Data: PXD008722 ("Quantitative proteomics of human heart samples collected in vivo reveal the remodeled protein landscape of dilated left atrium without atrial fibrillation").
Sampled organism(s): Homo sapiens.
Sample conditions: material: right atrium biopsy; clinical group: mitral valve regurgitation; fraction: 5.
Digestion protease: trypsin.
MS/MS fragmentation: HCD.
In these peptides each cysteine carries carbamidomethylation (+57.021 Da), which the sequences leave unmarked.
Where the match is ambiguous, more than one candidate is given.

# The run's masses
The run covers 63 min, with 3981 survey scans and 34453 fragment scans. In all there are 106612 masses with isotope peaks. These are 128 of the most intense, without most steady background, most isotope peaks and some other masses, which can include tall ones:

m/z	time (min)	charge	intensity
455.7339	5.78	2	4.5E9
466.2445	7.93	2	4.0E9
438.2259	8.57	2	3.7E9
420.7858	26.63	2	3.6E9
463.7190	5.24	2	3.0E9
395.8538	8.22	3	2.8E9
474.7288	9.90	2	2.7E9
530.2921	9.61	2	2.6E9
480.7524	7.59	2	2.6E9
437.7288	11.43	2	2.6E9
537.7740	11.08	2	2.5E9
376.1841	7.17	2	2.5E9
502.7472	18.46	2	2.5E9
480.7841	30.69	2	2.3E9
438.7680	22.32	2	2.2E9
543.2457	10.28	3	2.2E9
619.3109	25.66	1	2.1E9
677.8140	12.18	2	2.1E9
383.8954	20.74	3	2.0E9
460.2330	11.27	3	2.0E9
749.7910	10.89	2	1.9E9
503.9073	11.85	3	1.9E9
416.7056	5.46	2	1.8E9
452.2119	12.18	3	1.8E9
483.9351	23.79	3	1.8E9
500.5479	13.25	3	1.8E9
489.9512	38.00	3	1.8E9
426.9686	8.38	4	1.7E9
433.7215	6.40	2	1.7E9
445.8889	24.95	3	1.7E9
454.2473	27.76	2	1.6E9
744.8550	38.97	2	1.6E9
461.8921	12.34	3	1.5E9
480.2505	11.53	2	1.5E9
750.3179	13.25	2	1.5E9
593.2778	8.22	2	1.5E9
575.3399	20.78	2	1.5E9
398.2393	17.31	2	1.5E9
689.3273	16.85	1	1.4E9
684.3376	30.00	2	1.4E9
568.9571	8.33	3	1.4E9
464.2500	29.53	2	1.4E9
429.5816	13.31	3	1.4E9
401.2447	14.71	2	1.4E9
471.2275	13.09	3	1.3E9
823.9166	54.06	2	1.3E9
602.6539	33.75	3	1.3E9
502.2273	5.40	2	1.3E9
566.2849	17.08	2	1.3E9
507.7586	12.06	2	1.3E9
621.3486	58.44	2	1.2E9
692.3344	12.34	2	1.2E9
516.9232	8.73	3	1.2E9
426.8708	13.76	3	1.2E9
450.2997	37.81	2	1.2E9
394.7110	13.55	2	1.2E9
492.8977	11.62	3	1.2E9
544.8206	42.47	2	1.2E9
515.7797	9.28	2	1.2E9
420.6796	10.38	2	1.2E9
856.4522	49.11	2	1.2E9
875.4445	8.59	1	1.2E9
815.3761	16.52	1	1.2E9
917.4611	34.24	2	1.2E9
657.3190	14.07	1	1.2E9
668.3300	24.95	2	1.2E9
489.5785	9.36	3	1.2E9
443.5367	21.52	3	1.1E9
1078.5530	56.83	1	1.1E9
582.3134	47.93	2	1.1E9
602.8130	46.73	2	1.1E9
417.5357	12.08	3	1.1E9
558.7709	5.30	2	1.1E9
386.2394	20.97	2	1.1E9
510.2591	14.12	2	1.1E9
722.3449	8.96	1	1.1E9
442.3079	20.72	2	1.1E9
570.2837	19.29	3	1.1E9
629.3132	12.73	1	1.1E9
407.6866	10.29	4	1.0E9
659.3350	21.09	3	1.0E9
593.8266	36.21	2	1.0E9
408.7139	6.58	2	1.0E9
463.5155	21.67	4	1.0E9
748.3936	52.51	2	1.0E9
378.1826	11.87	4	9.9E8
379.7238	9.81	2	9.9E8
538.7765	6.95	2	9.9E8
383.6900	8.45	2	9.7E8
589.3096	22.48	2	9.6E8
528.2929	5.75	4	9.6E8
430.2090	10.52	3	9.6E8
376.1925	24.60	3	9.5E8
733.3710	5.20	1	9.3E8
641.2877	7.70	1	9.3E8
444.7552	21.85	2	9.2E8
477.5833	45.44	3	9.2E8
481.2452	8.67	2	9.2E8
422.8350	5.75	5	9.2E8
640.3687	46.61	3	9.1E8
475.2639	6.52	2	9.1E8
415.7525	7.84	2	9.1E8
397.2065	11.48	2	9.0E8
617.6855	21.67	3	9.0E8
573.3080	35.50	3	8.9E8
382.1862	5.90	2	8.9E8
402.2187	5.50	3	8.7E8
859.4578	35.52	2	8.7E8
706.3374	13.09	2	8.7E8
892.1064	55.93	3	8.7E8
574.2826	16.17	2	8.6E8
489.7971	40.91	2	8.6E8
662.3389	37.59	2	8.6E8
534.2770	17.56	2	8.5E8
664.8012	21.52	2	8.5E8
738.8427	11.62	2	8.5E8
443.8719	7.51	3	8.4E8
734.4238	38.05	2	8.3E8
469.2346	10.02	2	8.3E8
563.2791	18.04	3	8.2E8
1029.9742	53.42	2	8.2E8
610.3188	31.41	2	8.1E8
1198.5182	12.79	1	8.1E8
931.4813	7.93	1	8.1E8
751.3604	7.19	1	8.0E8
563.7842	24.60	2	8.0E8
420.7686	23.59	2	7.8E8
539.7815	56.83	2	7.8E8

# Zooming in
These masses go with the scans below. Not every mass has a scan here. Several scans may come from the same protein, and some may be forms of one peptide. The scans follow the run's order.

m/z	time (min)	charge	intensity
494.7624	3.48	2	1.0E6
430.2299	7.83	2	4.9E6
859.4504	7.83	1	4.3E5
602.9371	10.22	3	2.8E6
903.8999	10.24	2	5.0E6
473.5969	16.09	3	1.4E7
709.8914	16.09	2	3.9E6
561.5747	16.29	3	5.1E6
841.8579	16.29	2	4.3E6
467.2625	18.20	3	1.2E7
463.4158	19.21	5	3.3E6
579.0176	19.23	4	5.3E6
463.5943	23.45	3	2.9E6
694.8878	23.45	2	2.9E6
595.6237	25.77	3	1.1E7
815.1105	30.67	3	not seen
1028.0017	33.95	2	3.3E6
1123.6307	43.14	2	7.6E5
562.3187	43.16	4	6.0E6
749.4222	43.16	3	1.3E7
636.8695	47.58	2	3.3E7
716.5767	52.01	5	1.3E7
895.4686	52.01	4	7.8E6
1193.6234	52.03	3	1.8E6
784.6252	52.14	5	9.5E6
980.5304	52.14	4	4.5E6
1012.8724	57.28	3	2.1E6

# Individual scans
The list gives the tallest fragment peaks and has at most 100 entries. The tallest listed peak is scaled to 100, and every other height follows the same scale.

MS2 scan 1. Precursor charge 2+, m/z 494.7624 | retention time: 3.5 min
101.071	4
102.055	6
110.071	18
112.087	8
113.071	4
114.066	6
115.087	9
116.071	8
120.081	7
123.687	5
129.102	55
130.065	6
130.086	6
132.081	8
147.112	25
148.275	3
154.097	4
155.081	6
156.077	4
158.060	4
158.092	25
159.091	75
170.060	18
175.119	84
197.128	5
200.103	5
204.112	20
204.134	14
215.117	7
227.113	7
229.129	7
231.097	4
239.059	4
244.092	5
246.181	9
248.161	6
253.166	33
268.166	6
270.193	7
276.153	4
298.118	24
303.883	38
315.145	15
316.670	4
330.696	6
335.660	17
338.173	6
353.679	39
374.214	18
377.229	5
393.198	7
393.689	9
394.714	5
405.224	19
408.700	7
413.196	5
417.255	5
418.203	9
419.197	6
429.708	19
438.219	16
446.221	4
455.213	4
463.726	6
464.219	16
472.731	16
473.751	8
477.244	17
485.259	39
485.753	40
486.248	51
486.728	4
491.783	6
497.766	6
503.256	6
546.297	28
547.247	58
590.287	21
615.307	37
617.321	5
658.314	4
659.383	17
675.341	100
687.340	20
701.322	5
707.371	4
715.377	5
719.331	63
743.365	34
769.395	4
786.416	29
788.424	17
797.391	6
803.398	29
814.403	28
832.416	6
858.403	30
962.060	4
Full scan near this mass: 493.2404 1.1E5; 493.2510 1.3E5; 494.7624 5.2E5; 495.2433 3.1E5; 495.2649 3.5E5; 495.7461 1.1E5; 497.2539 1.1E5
Proposed peptide: LRESEQAR (prob. 0.99)
Protein: Rho guanine nucleotide exchange factor 2 (ARHGEF2, Q92974)
Annotated peaks: 175.12 y1, 374.21 y3, 503.26 y4, 590.29 y5, 719.33 y6, 438.22 y7²⁺, 270.19 b2, 615.31 b5, 743.37 b6, 814.40 b7, 158.09 y1-NH3, 229.13 y2-NH3, 701.32 y6-H2O, 858.40 y7-NH3, 429.71 y7-NH3²⁺, 253.17 b2-NH3, 715.38 a6, 485.75 precursor-H2O²⁺, 486.25 precursor-NH3²⁺, 101.07 immonium Q, 102.06 immonium E, 112.09 immonium R-NH3

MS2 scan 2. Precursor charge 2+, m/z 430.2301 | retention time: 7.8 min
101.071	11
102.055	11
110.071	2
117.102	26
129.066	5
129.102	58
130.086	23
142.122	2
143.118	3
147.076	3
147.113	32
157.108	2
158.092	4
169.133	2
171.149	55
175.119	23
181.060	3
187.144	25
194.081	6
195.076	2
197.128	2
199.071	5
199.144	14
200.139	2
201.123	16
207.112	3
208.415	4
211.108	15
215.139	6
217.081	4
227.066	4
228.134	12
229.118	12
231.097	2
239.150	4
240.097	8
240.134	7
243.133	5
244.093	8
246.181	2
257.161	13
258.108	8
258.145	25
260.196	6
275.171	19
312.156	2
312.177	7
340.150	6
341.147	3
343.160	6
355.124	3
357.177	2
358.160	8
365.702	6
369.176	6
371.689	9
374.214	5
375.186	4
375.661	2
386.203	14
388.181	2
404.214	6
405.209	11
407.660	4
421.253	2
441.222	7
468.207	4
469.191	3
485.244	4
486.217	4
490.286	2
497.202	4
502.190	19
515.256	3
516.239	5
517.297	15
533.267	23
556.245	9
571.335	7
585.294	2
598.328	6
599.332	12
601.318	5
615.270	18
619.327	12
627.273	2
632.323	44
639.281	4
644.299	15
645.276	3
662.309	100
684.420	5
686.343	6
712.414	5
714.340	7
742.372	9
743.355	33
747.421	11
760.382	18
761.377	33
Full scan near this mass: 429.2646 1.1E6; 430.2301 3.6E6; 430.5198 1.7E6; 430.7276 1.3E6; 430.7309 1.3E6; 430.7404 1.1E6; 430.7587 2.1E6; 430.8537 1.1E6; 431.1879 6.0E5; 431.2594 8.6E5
Proposed peptide: VQDLEQK (prob. 0.99)
Protein: Signal transducer and activator of transcription 3 (STAT3, P40763)
Annotated peaks: 147.11 y1, 275.17 y2, 404.21 y3, 517.30 y4, 632.32 y5, 760.38 y6, 228.13 b2, 343.16 b3, 129.10 y1-H2O, 130.09 y1-NH3, 257.16 y2-H2O, 258.15 y2-NH3, 386.20 y3-H2O, 742.37 y6-H2O, 743.36 y6-NH3, 371.69 y6-H2O²⁺, 211.11 b2-NH3, 200.14 a2, 340.15 int. DLE-H2O, 357.18 int. QDL, 358.16 int. DLE, 486.22 int. QDLE, 101.07 immonium Q, 102.06 immonium E

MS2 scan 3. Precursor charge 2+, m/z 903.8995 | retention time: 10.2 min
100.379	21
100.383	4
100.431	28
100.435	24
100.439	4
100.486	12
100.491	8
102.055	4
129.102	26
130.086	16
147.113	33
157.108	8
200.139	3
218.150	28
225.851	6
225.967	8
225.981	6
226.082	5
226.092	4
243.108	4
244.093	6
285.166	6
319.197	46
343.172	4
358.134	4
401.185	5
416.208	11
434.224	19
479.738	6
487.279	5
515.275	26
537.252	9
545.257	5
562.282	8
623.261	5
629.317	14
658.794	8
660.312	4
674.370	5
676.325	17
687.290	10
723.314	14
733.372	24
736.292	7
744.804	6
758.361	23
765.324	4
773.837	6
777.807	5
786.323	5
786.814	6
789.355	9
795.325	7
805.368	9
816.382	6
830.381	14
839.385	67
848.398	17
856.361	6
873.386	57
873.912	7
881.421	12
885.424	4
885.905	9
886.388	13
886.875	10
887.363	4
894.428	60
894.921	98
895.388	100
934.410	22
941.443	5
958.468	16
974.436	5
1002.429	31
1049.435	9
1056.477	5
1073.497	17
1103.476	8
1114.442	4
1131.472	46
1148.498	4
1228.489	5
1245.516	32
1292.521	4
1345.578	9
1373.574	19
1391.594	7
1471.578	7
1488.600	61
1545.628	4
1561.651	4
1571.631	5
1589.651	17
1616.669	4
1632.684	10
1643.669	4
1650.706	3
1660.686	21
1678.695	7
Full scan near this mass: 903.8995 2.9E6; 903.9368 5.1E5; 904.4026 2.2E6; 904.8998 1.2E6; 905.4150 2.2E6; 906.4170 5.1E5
Proposed peptide: RQMVNEDEENQDTAK (prob. 0.99)
Protein: Nexilin (NEXN, Q0ZGT2)
Annotated peaks: 147.11 y1, 218.15 y2, 319.20 y3, 434.22 y4, 562.28 y5, 676.33 y6, 805.37 y7, 934.41 y8, 1049.44 y9, 1292.52 y11, 1391.59 y12, 285.17 b2, 416.21 b3, 515.28 b4, 629.32 b5, 758.36 b6, 873.39 b7, 1002.43 b8, 1131.47 b9, 1245.52 b10, 623.26 b10²⁺, 1373.57 b11, 687.29 b11²⁺, 1488.60 b12, 744.80 b12²⁺, 1589.65 b13, 795.33 b13²⁺, 1660.69 b14, 129.10 y1-H2O, 130.09 y1-NH3, 200.14 y2-H2O, 545.26 y5-NH3, 1632.68 y14-H2O, 856.36 b7-NH3, 1114.44 b9-NH3, 1228.49 b10-NH3, 1471.58 b12-NH3, 736.29 b12-NH3²⁺, 1571.63 b13-H2O, 786.32 b13-H2O²⁺, 786.81 b13-NH3²⁺, 1643.67 b14-NH3, 487.28 a4, 974.44 a8, 1103.48 a9, 1345.58 a11, 1561.65 a13, 895.39 precursor-NH3²⁺, 226.08 int. NE-H2O, 243.11 int. NQ, 244.09 int. NE, 358.13 int. NQD, 102.06 immonium E
Probably mixed in: RGETSGRVDDNEETIK [z=2] - 343.17 b3, 733.37 y6, 848.40 y7, 958.47 b9, 1073.50 b10

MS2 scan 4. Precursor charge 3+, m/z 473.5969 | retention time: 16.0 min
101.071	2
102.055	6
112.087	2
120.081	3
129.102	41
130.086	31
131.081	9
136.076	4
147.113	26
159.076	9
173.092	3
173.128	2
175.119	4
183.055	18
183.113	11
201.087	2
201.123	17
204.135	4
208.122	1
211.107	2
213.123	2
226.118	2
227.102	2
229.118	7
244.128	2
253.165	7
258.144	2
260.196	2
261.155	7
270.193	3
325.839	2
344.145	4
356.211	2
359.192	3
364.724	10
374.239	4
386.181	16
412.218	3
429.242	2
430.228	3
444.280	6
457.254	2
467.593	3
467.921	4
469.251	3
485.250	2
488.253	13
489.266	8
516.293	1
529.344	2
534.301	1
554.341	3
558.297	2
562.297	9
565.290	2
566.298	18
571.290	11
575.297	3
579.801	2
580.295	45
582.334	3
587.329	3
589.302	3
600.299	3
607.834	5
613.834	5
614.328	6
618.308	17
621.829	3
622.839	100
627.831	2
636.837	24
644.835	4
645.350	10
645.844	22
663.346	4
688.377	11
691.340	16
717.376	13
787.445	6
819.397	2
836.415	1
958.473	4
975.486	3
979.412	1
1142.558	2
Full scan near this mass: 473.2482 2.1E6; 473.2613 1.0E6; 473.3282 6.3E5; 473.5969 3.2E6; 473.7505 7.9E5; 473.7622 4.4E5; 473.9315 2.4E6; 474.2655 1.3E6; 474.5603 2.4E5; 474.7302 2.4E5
Proposed peptide: IRYEEQRPSLK (prob. 0.99)
Protein: Nexilin (NEXN, Q0ZGT2)
Annotated peaks: 147.11 y1, 260.20 y2, 444.28 y4, 364.72 y6²⁺, 429.24 y7²⁺, 575.30 y9²⁺, 270.19 b2, 562.30 b4, 691.34 b5, 819.40 b6, 488.25 b7²⁺, 580.30 b9²⁺, 636.84 b10²⁺, 129.10 y1-H2O, 130.09 y1-NH3, 356.21 y6-NH3²⁺, 485.25 y8-NH3²⁺, 644.84 y10-NH3²⁺, 253.17 b2-NH3, 958.47 b7-NH3, 1142.56 b9-NH3, 571.29 b9-H2O²⁺, 627.83 b10-H2O²⁺, 534.30 a4, 663.35 a5, 467.59 precursor-H2O³⁺, 467.92 precursor-NH3³⁺, 469.25 int. QRPS, 101.07 immonium Q, 102.06 immonium E, 112.09 immonium R-NH3, 136.08 immonium Y

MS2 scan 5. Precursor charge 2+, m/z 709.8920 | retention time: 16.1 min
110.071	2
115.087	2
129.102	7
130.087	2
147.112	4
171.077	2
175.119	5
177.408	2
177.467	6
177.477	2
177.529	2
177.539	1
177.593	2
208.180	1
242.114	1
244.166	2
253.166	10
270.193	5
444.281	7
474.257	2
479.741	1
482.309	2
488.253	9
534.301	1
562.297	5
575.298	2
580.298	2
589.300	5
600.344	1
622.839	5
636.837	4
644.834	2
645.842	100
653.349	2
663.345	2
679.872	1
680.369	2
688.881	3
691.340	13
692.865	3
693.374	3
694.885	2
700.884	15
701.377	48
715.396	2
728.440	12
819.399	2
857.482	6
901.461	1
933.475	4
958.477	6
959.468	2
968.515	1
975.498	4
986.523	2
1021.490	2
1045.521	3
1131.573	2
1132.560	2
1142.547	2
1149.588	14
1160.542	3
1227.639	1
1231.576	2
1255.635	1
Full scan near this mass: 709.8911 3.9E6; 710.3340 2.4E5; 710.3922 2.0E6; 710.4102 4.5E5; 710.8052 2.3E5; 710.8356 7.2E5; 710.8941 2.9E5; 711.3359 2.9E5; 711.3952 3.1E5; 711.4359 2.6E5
The same neutral mass as scan 4, in a different charge state and at about the same time. Shared peaks include scan 4's b5, b6, b7²⁺, b9²⁺, b10²⁺, y1, y4 and y9²⁺.
Proposed peptide: IRYEEQRPSLK (prob. 0.99)
Protein: Nexilin (NEXN, Q0ZGT2)
Annotated peaks: 147.11 y1, 444.28 y4, 728.44 y6, 857.48 y7, 986.52 y8, 1149.59 y9, 575.30 y9²⁺, 653.35 y10²⁺, 270.19 b2, 562.30 b4, 691.34 b5, 819.40 b6, 975.50 b7, 488.25 b7²⁺, 580.30 b9²⁺, 636.84 b10²⁺, 129.10 y1-H2O, 130.09 y1-NH3, 968.52 y8-H2O, 1131.57 y9-H2O, 1132.56 y9-NH3, 644.83 y10-NH3²⁺, 253.17 b2-NH3, 958.48 b7-NH3, 479.74 b7-NH3²⁺, 1142.55 b9-NH3, 1255.64 b10-NH3, 534.30 a4, 663.35 a5, 700.88 precursor-H2O²⁺, 701.38 precursor-NH3²⁺

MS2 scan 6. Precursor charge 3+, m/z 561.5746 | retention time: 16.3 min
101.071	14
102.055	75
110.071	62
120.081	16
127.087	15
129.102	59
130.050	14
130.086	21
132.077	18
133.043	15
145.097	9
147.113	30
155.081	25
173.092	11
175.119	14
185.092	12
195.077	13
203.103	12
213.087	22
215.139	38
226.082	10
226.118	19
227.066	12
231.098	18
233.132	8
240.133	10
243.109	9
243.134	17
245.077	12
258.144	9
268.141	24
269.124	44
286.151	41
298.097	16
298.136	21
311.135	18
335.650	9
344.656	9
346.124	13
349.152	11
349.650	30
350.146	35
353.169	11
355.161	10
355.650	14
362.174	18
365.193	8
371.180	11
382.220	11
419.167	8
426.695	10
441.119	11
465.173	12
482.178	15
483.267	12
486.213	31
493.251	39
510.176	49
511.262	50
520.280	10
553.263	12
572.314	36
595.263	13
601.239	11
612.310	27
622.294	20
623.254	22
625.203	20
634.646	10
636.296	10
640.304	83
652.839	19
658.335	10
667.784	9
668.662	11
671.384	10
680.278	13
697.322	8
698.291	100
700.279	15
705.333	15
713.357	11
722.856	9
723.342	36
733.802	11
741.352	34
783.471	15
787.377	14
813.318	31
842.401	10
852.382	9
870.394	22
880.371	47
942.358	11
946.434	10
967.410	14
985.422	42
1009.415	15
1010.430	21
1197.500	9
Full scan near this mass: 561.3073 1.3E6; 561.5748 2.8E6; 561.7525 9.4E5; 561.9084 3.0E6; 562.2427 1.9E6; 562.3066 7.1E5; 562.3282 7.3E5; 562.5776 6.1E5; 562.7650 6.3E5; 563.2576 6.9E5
Proposed peptide: ERPQETEDPDHCLG (prob. 0.99)
Protein: Thiamine-triphosphatase (THTPA, Q9BU02)
Annotated peaks: 349.15 y3, 486.21 y4, 601.24 y5, 698.29 y6, 349.65 y6²⁺, 813.32 y7, 942.36 y8, 286.15 b2, 511.26 b4, 640.30 b5, 741.35 b6, 371.18 b6²⁺, 870.39 b7, 985.42 b8, 1197.50 b10, 667.78 b11²⁺, 680.28 y6-H2O, 268.14 b2-H2O, 269.12 b2-NH3, 365.19 b3-H2O, 493.25 b4-H2O, 622.29 b5-H2O, 723.34 b6-H2O, 362.17 b6-H2O²⁺, 852.38 b7-H2O, 426.70 b7-H2O²⁺, 967.41 b8-H2O, 102.06 a1, 483.27 a4, 612.31 a5, 713.36 a6, 842.40 a7, 185.09 int. DP-CO, 203.10 int. ET-CO, 213.09 int. DP, 226.12 int. PQ, 227.07 int. ED-H2O, 231.10 int. ET, 245.08 int. ED, 298.10 int. HC, 346.12 int. TED, 350.15 int. PDH, 355.16 int. PQE, 382.22 int. RPQ, 465.17 int. DPDH, 510.18 int. PDHC, 700.28 int. PQETED, 101.07 immonium Q, 110.07 immonium H, 133.04 immonium C(cam)

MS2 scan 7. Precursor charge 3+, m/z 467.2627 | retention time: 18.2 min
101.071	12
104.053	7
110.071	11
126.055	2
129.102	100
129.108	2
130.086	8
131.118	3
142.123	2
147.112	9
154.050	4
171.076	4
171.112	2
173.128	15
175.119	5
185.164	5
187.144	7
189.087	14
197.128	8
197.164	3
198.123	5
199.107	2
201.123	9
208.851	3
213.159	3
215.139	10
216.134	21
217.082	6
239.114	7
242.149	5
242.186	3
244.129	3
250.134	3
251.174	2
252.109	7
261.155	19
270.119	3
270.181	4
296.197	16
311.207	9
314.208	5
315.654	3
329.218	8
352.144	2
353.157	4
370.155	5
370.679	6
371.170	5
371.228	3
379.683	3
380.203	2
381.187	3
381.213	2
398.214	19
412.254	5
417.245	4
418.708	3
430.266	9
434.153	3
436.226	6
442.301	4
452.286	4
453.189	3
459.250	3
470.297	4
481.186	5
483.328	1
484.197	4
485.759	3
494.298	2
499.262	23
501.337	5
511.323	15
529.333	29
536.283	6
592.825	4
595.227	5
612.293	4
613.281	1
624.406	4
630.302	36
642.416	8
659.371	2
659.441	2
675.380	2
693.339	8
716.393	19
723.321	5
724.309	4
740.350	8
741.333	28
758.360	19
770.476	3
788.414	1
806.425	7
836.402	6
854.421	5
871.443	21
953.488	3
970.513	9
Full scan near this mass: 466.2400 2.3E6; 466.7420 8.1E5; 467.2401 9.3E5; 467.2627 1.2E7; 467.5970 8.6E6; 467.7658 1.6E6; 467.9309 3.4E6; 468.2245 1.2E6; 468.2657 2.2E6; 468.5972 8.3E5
Proposed peptide: SKLTVLQMTHNK (prob. 0.99)
Protein: Optineurin (OPTN, Q96CV9)
Annotated peaks: 147.11 y1, 261.16 y2, 398.21 y3, 499.26 y4, 250.13 y4²⁺, 630.30 y5, 315.65 y5²⁺, 758.36 y6, 379.68 y6²⁺, 871.44 y7, 436.23 y7²⁺, 970.51 y8, 485.76 y8²⁺, 536.28 y9²⁺, 592.83 y10²⁺, 216.13 b2, 329.22 b3, 430.27 b4, 529.33 b5, 642.42 b6, 770.48 b7, 129.10 y1-H2O, 130.09 y1-NH3, 244.13 y2-NH3, 380.20 y3-H2O, 381.19 y3-NH3, 612.29 y5-H2O, 613.28 y5-NH3, 740.35 y6-H2O, 741.33 y6-NH3, 370.68 y6-H2O²⁺, 371.17 y6-NH3²⁺, 854.42 y7-NH3, 953.49 y8-NH3, 198.12 b2-H2O, 199.11 b2-NH3, 311.21 b3-H2O, 412.25 b4-H2O, 511.32 b5-H2O, 624.41 b6-H2O, 501.34 a5, 173.13 int. TV-CO, 185.16 int. VL-CO, 187.14 int. LT-CO, 197.13 int. LT-H2O, 201.12 int. TV, 213.16 int. VL, 215.14 int. LT, 239.11 int. TH, 242.15 int. LQ, 242.19 int. KL, 252.11 int. HN, 296.20 int. LTV-H2O, 314.21 int. LTV, 352.14 int. MTH-H2O, 353.16 int. THN, 370.16 int. MTH, 442.30 int. KLTV, 484.20 int. MTHN, 101.07 immonium Q, 104.05 immonium M, 110.07 immonium H

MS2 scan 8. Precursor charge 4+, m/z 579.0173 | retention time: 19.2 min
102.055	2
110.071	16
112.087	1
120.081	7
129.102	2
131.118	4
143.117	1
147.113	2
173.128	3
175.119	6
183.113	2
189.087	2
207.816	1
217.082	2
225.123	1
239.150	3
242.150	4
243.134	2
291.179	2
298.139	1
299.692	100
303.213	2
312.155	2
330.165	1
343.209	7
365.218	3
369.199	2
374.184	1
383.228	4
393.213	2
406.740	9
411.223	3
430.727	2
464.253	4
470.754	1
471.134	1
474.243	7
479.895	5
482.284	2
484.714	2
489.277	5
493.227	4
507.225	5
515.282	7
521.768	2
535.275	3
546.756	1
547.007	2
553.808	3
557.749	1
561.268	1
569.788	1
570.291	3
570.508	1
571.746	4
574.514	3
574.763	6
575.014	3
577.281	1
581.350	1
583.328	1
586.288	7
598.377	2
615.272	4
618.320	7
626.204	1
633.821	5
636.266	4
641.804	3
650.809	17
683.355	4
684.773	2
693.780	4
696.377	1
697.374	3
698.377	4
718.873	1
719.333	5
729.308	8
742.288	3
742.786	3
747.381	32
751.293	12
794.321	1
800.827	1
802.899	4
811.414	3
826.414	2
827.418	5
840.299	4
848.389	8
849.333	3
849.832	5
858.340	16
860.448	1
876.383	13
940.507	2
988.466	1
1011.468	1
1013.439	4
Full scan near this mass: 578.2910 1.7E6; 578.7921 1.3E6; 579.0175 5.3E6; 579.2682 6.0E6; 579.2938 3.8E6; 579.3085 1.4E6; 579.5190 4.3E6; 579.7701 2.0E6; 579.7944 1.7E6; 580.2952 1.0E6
Proposed peptide: EREAENFHEEDDVDVRPAR (prob. 0.99)
Protein: Nexilin (NEXN, Q0ZGT2)
Annotated peaks: 175.12 y1, 343.21 y3, 598.38 y5, 299.69 y5²⁺, 406.74 y7²⁺, 464.25 y8²⁺, 521.77 y9²⁺, 586.29 y10²⁺, 650.81 y11²⁺, 719.33 y12²⁺, 479.90 y12³⁺, 546.76 y18⁴⁺, 615.27 b5, 729.31 b6, 876.38 b7, 1013.44 b8, 507.23 b8²⁺, 571.75 b9²⁺, 636.27 b10²⁺, 693.78 b11²⁺, 751.29 b12²⁺, 800.83 b13²⁺, 858.34 b14²⁺, 482.28 y4-NH3, 581.35 y5-NH3, 291.18 y5-NH3²⁺, 696.38 y6-NH3, 577.28 y10-H2O²⁺, 641.80 y11-H2O²⁺, 684.77 b11-H2O²⁺, 742.29 b12-H2O²⁺, 742.79 b12-NH3²⁺, 849.33 b14-H2O²⁺, 849.83 b14-NH3²⁺, 102.06 a1, 848.39 a7, 574.51 precursor-H2O⁴⁺, 574.76 precursor-NH3⁴⁺, 110.07 immonium H, 112.09 immonium R-NH3, 120.08 immonium F, 547.01 y18⁴⁺ 13C, 575.01 precursor-NH3⁴⁺ 13C
Probably mixed in: DTLENTIGHR [z=2] - 217.08 b2, 330.17 b3, 369.20 y3, 583.33 y5, 697.37 y6, 826.41 y7

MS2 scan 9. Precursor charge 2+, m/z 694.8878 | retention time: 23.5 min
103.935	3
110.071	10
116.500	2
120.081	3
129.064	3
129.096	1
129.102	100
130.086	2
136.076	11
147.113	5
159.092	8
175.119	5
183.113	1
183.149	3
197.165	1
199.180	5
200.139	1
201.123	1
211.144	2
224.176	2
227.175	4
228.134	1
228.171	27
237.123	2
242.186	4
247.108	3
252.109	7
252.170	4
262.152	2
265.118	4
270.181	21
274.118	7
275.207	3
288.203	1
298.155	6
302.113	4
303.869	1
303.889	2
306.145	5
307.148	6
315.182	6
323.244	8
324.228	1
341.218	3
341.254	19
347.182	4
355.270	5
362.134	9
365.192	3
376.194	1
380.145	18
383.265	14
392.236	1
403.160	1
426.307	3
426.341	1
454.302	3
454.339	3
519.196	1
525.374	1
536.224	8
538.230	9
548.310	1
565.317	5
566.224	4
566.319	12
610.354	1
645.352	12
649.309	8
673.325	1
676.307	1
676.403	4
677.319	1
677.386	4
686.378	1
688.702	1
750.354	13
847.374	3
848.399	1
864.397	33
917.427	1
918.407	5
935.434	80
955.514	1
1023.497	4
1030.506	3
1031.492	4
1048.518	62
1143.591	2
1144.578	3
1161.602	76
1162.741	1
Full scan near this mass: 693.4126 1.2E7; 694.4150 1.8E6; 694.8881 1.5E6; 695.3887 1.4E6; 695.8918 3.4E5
Proposed peptide: VKLIANTLCNSR (prob. 0.99)
Protein: Factor VII-activating protease (HABP2, Q14520)
Annotated peaks: 175.12 y1, 262.15 y2, 376.19 y3, 536.22 y4, 649.31 y5, 750.35 y6, 864.40 y7, 935.43 y8, 1048.52 y9, 1161.60 y10, 645.35 y11²⁺, 228.17 b2, 341.25 b3, 454.34 b4, 525.37 b5, 519.20 y4-NH3, 847.37 y7-NH3, 917.43 y8-H2O, 918.41 y8-NH3, 1030.51 y9-H2O, 1031.49 y9-NH3, 1143.59 y10-H2O, 1144.58 y10-NH3, 211.14 b2-NH3, 323.24 b3-H2O, 324.23 b3-NH3, 426.34 a4, 686.38 precursor-NH3²⁺, 199.18 int. LI-CO, 227.18 int. LI, 242.19 int. KL, 355.27 int. KLI, 426.31 int. KLIA

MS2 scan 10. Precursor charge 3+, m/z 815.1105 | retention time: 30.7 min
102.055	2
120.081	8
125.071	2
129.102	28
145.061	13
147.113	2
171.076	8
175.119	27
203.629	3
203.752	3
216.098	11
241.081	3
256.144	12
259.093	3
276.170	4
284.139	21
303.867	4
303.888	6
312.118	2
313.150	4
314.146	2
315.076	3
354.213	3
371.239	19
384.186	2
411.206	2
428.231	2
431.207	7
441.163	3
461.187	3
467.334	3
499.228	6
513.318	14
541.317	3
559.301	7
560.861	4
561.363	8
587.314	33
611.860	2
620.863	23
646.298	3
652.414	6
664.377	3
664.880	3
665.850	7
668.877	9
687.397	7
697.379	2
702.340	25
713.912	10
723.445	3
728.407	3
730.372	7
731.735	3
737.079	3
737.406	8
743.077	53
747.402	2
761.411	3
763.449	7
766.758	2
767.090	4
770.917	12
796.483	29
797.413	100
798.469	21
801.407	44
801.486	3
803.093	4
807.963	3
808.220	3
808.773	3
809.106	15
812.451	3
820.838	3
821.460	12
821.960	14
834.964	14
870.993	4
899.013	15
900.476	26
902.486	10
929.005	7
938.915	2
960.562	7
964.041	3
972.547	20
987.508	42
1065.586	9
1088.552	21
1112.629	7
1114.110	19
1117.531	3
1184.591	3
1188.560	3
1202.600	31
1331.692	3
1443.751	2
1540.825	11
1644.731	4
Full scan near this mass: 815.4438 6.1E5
Proposed peptide: SGAPWFKKPLKNTSVVDSEPVR via the M+1 peak (prob. 0.99)
Protein: Nexilin (NEXN, Q0ZGT2)
Annotated peaks: 175.12 y1, 371.24 y3, 587.31 y5, 702.34 y6, 801.41 y7, 900.48 y8, 987.51 y9, 1088.55 y10, 1202.60 y11, 665.85 y12²⁺, 1540.83 y14, 770.92 y14²⁺, 834.96 y15²⁺, 899.01 y16²⁺, 972.55 y17²⁺, 1065.59 y18²⁺, 1114.11 y19²⁺, 743.08 y19³⁺, 766.76 y20³⁺, 145.06 b2, 216.10 b3, 313.15 b4, 499.23 b5, 646.30 b6, 902.49 b8, 1112.63 b10, 620.86 b11²⁺, 728.41 b13²⁺, 821.46 b15²⁺, 870.99 b16²⁺, 354.21 y3-NH3, 1184.59 y11-H2O, 964.04 y17-NH3²⁺, 611.86 b11-H2O²⁺, 668.88 b12-H2O²⁺, 812.45 b15-H2O²⁺, 808.77 precursor-H2O³⁺, 809.11 precursor-NH3³⁺, 256.14 int. PW-CO, 276.17 int. FK, 284.14 int. PW, 431.21 int. PWF, 467.33 int. KKPL, 559.30 int. PWFK, 687.40 int. PWFKK, 102.06 immonium E, 120.08 immonium F, 767.09 y20³⁺ 13C, 821.96 b15²⁺ 13C

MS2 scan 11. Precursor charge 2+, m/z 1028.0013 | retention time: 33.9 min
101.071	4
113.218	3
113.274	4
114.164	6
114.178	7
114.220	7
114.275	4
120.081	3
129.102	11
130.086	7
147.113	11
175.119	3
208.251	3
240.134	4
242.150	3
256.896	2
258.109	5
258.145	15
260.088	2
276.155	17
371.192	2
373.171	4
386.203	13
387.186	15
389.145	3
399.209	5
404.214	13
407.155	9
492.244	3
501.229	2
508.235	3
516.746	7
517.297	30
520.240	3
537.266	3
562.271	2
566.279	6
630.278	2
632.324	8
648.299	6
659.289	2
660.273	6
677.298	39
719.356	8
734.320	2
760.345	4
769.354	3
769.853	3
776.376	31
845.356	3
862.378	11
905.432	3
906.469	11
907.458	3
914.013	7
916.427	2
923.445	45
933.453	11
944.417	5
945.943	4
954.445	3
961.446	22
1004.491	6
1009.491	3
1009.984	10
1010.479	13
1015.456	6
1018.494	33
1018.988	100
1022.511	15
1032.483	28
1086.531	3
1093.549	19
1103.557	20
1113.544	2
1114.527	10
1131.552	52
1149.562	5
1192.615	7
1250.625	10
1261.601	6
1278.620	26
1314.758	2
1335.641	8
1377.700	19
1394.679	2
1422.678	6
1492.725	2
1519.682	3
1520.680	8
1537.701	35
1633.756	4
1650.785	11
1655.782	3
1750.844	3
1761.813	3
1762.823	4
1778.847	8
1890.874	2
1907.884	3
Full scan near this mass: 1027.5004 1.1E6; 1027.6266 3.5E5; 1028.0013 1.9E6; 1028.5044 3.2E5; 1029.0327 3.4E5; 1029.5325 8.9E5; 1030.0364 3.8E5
Proposed peptide: unidentified

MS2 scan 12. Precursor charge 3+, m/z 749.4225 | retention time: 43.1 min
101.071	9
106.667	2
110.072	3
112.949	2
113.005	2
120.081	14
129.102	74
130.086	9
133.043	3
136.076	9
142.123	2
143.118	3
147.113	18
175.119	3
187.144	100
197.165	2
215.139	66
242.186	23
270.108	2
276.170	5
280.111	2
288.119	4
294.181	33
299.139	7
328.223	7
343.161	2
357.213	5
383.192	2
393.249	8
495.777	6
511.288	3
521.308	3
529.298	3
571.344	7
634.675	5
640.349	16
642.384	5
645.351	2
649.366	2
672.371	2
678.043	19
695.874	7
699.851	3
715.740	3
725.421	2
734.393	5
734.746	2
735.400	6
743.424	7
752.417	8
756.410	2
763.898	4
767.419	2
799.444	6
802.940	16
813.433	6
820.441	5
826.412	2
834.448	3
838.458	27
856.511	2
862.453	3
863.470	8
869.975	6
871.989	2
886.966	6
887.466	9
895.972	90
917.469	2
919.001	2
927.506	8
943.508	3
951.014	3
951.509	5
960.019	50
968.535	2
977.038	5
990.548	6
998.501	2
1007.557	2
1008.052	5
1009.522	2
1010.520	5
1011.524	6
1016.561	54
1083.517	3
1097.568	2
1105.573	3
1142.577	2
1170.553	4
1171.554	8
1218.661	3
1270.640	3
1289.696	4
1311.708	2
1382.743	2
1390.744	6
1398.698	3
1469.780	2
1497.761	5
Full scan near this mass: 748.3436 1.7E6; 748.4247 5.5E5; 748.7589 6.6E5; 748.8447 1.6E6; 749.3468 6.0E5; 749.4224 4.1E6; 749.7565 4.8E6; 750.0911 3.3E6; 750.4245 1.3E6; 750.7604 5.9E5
Proposed peptide: TILKDATLTALDRGQQQVFK (prob. 0.99)
Protein: Trifunctional enzyme subunit alpha, mitochondrial (HADHA, P40939)
Annotated peaks: 147.11 y1, 294.18 y2, 393.25 y3, 521.31 y4, 649.37 y5, 834.45 y7, 990.55 y8, 495.78 y8²⁺, 1105.57 y9, 1218.66 y10, 1289.70 y11, 645.35 y11²⁺, 1390.74 y12, 695.87 y12²⁺, 752.42 y13²⁺, 802.94 y14²⁺, 838.46 y15²⁺, 895.97 y16²⁺, 960.02 y17²⁺, 640.35 y17³⁺, 1016.56 y18²⁺, 678.04 y18³⁺, 715.74 y19³⁺, 215.14 b2, 328.22 b3, 571.34 b5, 642.38 b6, 743.42 b7, 856.51 b8, 799.44 b15²⁺, 863.47 b16²⁺, 927.51 b17²⁺, 977.04 b18²⁺, 129.10 y1-H2O, 130.09 y1-NH3, 276.17 y2-H2O, 886.97 y16-H2O²⁺, 887.47 y16-NH3²⁺, 951.01 y17-H2O²⁺, 951.51 y17-NH3²⁺, 1007.56 y18-H2O²⁺, 1008.05 y18-NH3²⁺, 725.42 b7-H2O, 919.00 b17-NH3²⁺, 968.54 b18-NH3²⁺, 187.14 a2, 242.19 int. LK, 270.11 int. DAT-H2O, 288.12 int. DAT, 357.21 int. LKD, 101.07 immonium Q, 120.08 immonium F

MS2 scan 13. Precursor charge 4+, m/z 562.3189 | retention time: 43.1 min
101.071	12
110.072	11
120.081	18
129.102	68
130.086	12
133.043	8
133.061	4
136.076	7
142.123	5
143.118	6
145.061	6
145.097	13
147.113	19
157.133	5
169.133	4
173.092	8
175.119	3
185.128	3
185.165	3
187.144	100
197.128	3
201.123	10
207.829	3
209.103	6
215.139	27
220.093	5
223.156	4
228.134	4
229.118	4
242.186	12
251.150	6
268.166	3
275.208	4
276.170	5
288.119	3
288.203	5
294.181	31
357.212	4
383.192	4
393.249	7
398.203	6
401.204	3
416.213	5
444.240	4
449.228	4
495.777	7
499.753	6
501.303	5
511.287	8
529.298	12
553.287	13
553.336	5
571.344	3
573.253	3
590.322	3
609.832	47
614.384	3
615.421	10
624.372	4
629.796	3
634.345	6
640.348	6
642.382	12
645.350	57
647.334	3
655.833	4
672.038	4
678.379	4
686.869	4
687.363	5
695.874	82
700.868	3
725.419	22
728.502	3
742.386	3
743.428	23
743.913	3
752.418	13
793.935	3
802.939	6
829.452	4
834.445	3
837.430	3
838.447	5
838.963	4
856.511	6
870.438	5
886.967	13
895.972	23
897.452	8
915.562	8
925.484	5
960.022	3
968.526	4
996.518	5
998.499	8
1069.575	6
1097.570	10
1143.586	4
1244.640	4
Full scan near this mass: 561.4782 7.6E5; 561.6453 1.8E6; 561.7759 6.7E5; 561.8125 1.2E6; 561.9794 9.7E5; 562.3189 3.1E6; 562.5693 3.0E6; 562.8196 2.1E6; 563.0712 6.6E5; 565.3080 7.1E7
Same neutral mass as scan 12, at another charge and at about the same time. Shared peaks include scan 12's y8²⁺, y11²⁺, y12²⁺, y13²⁺, y14²⁺, y16²⁺, y17²⁺ and y17³⁺.
Proposed peptide: TILKDATLTALDRGQQQVFK (prob. 0.99)
Protein: Trifunctional enzyme subunit alpha, mitochondrial (HADHA, P40939)
Annotated peaks: 147.11 y1, 294.18 y2, 393.25 y3, 197.13 y3²⁺, 834.45 y7, 495.78 y8²⁺, 553.29 y9²⁺, 609.83 y10²⁺, 645.35 y11²⁺, 695.87 y12²⁺, 752.42 y13²⁺, 802.94 y14²⁺, 895.97 y16²⁺, 960.02 y17²⁺, 640.35 y17³⁺, 215.14 b2, 571.34 b5, 642.38 b6, 743.43 b7, 856.51 b8, 129.10 y1-H2O, 130.09 y1-NH3, 276.17 y2-H2O, 686.87 y12-H2O²⁺, 687.36 y12-NH3²⁺, 793.94 y14-H2O²⁺, 829.45 y15-H2O²⁺, 886.97 y16-H2O²⁺, 553.34 b5-H2O, 624.37 b6-H2O, 725.42 b7-H2O, 968.53 b18-NH3²⁺, 187.14 a2, 614.38 a6, 145.10 int. AT-CO, 157.13 int. AL-CO, 173.09 int. AT, 185.13 int. AL, 201.12 int. LD-CO, 228.13 int. QV, 229.12 int. LD, 242.19 int. LK, 288.12 int. DAT, 357.21 int. LKD, 401.20 int. DATL, 416.21 int. KDAT, 101.07 immonium Q, 120.08 immonium F

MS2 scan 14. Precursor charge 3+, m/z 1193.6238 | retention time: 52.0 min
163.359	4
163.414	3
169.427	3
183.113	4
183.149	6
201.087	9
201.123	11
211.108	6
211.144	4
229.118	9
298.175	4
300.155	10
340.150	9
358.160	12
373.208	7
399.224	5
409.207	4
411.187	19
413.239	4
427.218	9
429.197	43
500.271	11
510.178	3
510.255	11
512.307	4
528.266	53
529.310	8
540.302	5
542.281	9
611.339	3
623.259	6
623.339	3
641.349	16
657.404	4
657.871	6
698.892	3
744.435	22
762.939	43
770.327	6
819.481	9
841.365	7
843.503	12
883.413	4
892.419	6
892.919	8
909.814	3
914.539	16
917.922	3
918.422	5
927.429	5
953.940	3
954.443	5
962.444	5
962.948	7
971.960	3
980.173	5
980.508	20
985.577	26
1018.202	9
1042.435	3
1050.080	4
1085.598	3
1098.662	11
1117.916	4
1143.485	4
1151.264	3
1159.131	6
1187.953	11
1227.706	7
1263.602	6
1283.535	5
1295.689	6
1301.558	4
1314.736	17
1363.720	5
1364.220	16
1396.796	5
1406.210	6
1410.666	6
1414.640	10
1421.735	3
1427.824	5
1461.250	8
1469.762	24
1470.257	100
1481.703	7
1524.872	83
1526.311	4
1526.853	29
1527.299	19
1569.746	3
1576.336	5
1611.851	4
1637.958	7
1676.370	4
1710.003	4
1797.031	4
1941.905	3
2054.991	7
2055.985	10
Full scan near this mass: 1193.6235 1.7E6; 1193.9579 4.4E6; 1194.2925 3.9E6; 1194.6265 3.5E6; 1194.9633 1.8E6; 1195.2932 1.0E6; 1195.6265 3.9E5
Proposed peptide: EVEAVIPDHCIFASNTSALPISEIAAVSKRPEK (prob. 0.99)
Protein: Trifunctional enzyme subunit alpha, mitochondrial (HADHA, P40939)
Annotated peaks: 373.21 y3, 529.31 y4, 657.40 y5, 744.44 y6, 843.50 y7, 914.54 y8, 985.58 y9, 1098.66 y10, 1227.71 y11, 1314.74 y12, 657.87 y12²⁺, 1427.82 y13, 1524.87 y14, 762.94 y14²⁺, 1637.96 y15, 819.48 y15²⁺, 1363.72 y25²⁺, 1469.76 y27²⁺, 1526.31 y28²⁺, 229.12 b2, 358.16 b3, 429.20 b4, 528.27 b5, 641.35 b6, 1263.60 b11, 1410.67 b12, 1481.70 b13, 892.42 b16²⁺, 1941.91 b18, 2054.99 b19, 1461.25 y27-NH3²⁺, 211.11 b2-H2O, 340.15 b3-H2O, 411.19 b4-H2O, 510.26 b5-H2O, 623.34 b6-H2O, 883.41 b16-H2O²⁺, 927.43 b17-NH3²⁺, 962.44 b18-H2O²⁺, 962.95 b18-NH3²⁺, 201.12 a2, 500.27 a5, 1187.95 precursor-NH3³⁺, 183.15 int. IP-CO, 201.09 int. EA, 211.14 int. IP, 298.18 int. PIS, 300.16 int. VEA, 399.22 int. VEAV, 413.24 int. EAVI, 427.22 int. PISE, 510.18 int. PDHC, 540.30 int. PISEI, 611.34 int. PISEIA, 623.26 int. PDHCI, 770.33 int. PDHCIF, 892.92 b16²⁺ 13C, 1364.22 y25²⁺ 13C, 2055.99 b19 13C

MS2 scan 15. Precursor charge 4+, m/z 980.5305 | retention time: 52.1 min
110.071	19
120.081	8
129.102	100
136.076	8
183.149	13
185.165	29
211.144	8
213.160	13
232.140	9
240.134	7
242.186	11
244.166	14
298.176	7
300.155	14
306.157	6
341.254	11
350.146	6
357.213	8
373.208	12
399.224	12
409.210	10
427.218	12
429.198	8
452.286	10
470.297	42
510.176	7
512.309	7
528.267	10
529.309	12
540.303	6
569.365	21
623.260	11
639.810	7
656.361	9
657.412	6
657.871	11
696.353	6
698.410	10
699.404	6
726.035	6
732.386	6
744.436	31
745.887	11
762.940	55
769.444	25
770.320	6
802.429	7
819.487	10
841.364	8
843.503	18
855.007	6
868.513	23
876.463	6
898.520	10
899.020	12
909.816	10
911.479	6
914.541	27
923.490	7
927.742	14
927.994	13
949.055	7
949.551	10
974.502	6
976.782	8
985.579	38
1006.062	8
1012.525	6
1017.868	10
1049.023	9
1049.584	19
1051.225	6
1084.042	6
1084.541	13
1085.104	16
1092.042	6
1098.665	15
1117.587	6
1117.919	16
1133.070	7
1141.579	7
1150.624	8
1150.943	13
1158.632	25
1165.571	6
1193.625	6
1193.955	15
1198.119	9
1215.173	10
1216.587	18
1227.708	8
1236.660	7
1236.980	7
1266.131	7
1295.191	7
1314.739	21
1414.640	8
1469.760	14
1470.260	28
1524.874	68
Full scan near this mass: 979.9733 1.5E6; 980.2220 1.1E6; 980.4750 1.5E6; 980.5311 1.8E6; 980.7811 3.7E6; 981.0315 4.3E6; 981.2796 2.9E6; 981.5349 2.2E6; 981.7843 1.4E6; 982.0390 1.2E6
Against scan 14, this peptide measures about 340.24 Da heavier. Recurring here: scan 14's y10, y11, y12, y12²⁺, y14, y14²⁺, y15²⁺ and y27²⁺. Shifted by that mass: that scan's b2 to 569.37 (b5 here), b3 to 698.41 (b6 here), b4 to 769.44 (b7 here), b5 to 868.51 (b8 here).
Proposed peptide: VLKEVEAVIPDHCIFASNTSALPISEIAAVSKRPEK (prob. 0.99)
Protein: Trifunctional enzyme subunit alpha, mitochondrial (HADHA, P40939)
Annotated peaks: 373.21 y3, 529.31 y4, 744.44 y6, 843.50 y7, 914.54 y8, 985.58 y9, 1098.67 y10, 1227.71 y11, 1314.74 y12, 657.87 y12²⁺, 1524.87 y14, 762.94 y14²⁺, 819.49 y15²⁺, 855.01 y16²⁺, 898.52 y17²⁺, 1006.06 y19²⁺, 1049.58 y20²⁺, 1085.10 y21²⁺, 1158.63 y22²⁺, 1215.17 y23²⁺, 1295.19 y24²⁺, 1469.76 y27²⁺, 1017.87 y28³⁺, 1117.59 y31³⁺, 1193.63 y33³⁺, 213.16 b2, 341.25 b3, 470.30 b4, 569.37 b5, 698.41 b6, 769.44 b7, 868.51 b8, 745.89 b13²⁺, 802.43 b14²⁺, 911.48 b16²⁺, 1141.58 b21²⁺, 1198.12 b22²⁺, 129.10 y1-H2O, 452.29 b4-H2O, 1133.07 b21-NH3²⁺, 185.17 a2, 183.15 int. IP-CO, 211.14 int. IP, 242.19 int. LK, 298.18 int. PIS, 300.16 int. VEA, 350.15 int. PDH, 357.21 int. KEV, 399.22 int. VEAV, 427.22 int. PISE, 429.20 int. EVEA, 510.18 int. PDHC, 540.30 int. PISEI, 623.26 int. PDHCI, 110.07 immonium H, 120.08 immonium F, 899.02 y17²⁺ 13C, 1117.92 y31³⁺ 13C, 1193.96 y33³⁺ 13C, 1470.26 y27²⁺ 13C

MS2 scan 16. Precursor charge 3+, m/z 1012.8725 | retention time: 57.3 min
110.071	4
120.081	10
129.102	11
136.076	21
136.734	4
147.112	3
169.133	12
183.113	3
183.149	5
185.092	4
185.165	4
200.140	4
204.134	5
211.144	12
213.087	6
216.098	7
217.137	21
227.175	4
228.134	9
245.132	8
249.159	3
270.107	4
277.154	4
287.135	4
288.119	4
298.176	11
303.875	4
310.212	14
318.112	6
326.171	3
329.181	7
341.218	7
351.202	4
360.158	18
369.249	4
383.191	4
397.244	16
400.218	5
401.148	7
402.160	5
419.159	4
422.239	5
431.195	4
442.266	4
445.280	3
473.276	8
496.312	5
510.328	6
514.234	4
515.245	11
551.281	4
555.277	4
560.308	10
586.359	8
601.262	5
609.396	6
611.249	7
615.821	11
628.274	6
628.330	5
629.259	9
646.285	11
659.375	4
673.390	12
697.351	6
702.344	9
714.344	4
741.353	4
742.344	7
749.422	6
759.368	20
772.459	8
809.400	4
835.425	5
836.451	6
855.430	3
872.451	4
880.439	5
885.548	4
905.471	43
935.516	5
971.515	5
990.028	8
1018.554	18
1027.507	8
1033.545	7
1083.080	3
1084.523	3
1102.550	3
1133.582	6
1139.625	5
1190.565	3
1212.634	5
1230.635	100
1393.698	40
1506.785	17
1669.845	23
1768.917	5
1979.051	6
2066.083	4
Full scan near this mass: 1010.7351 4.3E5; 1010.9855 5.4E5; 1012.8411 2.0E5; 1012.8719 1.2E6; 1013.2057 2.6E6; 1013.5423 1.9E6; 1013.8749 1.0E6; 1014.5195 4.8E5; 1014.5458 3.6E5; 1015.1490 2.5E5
Proposed peptide: IMDATNILVSPLVYLYPDIPKEEAFGK (prob. 0.99)
Protein: Signal transducer and activator of transcription 3 (STAT3, P40763)
Annotated peaks: 147.11 y1, 204.13 y2, 351.20 y3, 422.24 y4, 551.28 y5, 905.47 y8, 1018.55 y9, 1133.58 y10, 1230.64 y11, 615.82 y11²⁺, 1393.70 y12, 697.35 y12²⁺, 1506.79 y13, 1669.85 y14, 835.43 y14²⁺, 1768.92 y15, 1979.05 y17, 990.03 y17²⁺, 2066.08 y18, 1033.55 y18²⁺, 1083.08 y19²⁺, 1139.63 y20²⁺, 245.13 b2, 360.16 b3, 431.20 b4, 646.29 b6, 759.37 b7, 872.45 b8, 971.52 b9, 129.10 y1-H2O, 1212.63 y11-H2O, 514.23 b5-H2O, 628.27 b6-H2O, 629.26 b6-NH3, 741.35 b7-H2O, 742.34 b7-NH3, 855.43 b8-NH3, 217.14 a2, 183.15 int. PL-CO, 185.09 int. SP, 200.14 int. NI-CO, 211.14 int. PL, 213.09 int. PD, 216.10 int. TN, 227.18 int. IL, 228.13 int. NI, 249.16 int. YL-CO, 270.11 int. DAT-H2O, 277.15 int. YL, 287.14 int. ATN, 288.12 int. DAT, 298.18 int. SPL, 310.21 int. PLV, 318.11 int. MDA, 326.17 int. PDI, 329.18 int. TNI, 341.22 int. NIL, 397.24 int. LVSP, 400.22 int. ATNI, 402.16 int. DATN, 419.16 int. MDAT, 442.27 int. TNIL, 473.28 int. PLVY, 555.28 int. PKEEA, 586.36 int. PLVYL, 702.34 int. PKEEAF, 749.42 int. PLVYLY, 120.08 immonium F, 136.08 immonium Y

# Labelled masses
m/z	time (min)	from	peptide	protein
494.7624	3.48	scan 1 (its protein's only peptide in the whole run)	LRESEQAR	ARHGEF2 (rests on one peptide)
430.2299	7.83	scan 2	VQDLEQK	STAT3
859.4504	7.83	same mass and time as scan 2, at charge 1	VQDLEQK	STAT3
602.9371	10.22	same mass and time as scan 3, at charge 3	RQMVNEDEENQDTAK	NEXN
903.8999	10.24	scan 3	RQMVNEDEENQDTAK	NEXN
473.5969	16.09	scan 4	IRYEEQRPSLK	NEXN
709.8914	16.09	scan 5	IRYEEQRPSLK	NEXN
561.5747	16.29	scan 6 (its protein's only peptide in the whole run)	ERPQETEDPDHCLG	THTPA (rests on one peptide)
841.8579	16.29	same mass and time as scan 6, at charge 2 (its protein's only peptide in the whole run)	ERPQETEDPDHCLG	THTPA (rests on one peptide)
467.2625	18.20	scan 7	SKLTVLQMTHNK	OPTN
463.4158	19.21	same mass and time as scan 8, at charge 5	EREAENFHEEDDVDVRPAR	NEXN
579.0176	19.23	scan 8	EREAENFHEEDDVDVRPAR	NEXN
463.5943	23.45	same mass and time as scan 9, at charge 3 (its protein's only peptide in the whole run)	VKLIANTLCNSR	HABP2 (rests on one peptide)
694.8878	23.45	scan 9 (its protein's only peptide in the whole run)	VKLIANTLCNSR	HABP2 (rests on one peptide)
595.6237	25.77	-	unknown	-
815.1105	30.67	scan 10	SGAPWFKKPLKNTSVVDSEPVR via the M+1 peak	NEXN
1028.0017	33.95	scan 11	unknown	-
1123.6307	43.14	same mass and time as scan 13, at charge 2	TILKDATLTALDRGQQQVFK	HADHA
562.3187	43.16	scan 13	TILKDATLTALDRGQQQVFK	HADHA
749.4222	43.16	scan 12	TILKDATLTALDRGQQQVFK	HADHA
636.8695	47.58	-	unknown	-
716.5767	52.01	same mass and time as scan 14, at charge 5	EVEAVIPDHCIFASNTSALPISEIAAVSKRPEK	HADHA
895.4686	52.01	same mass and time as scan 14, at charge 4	EVEAVIPDHCIFASNTSALPISEIAAVSKRPEK	HADHA
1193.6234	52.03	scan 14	EVEAVIPDHCIFASNTSALPISEIAAVSKRPEK	HADHA
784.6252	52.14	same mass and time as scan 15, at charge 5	VLKEVEAVIPDHCIFASNTSALPISEIAAVSKRPEK	HADHA
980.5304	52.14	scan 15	VLKEVEAVIPDHCIFASNTSALPISEIAAVSKRPEK	HADHA
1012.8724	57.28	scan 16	IMDATNILVSPLVYLYPDIPKEEAFGK	STAT3

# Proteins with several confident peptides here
- Scans 2 and 16: 2 peptides of Signal transducer and activator of transcription 3 (STAT3, P40763). These scans cover residues 155-161 and 659-685 of its 770 residues.
- Scans 3, 4, 5, 8 and 10: 4 peptides of Nexilin (NEXN, Q0ZGT2). These scans cover residues 210-220, 286-300, 483-501 and 579-600 of its 675 residues.
- Scans 12, 13, 14 and 15: 3 peptides of Trifunctional enzyme subunit alpha, mitochondrial (HADHA, P40939). These scans cover residues 387-406 and 458-493 of its 763 residues.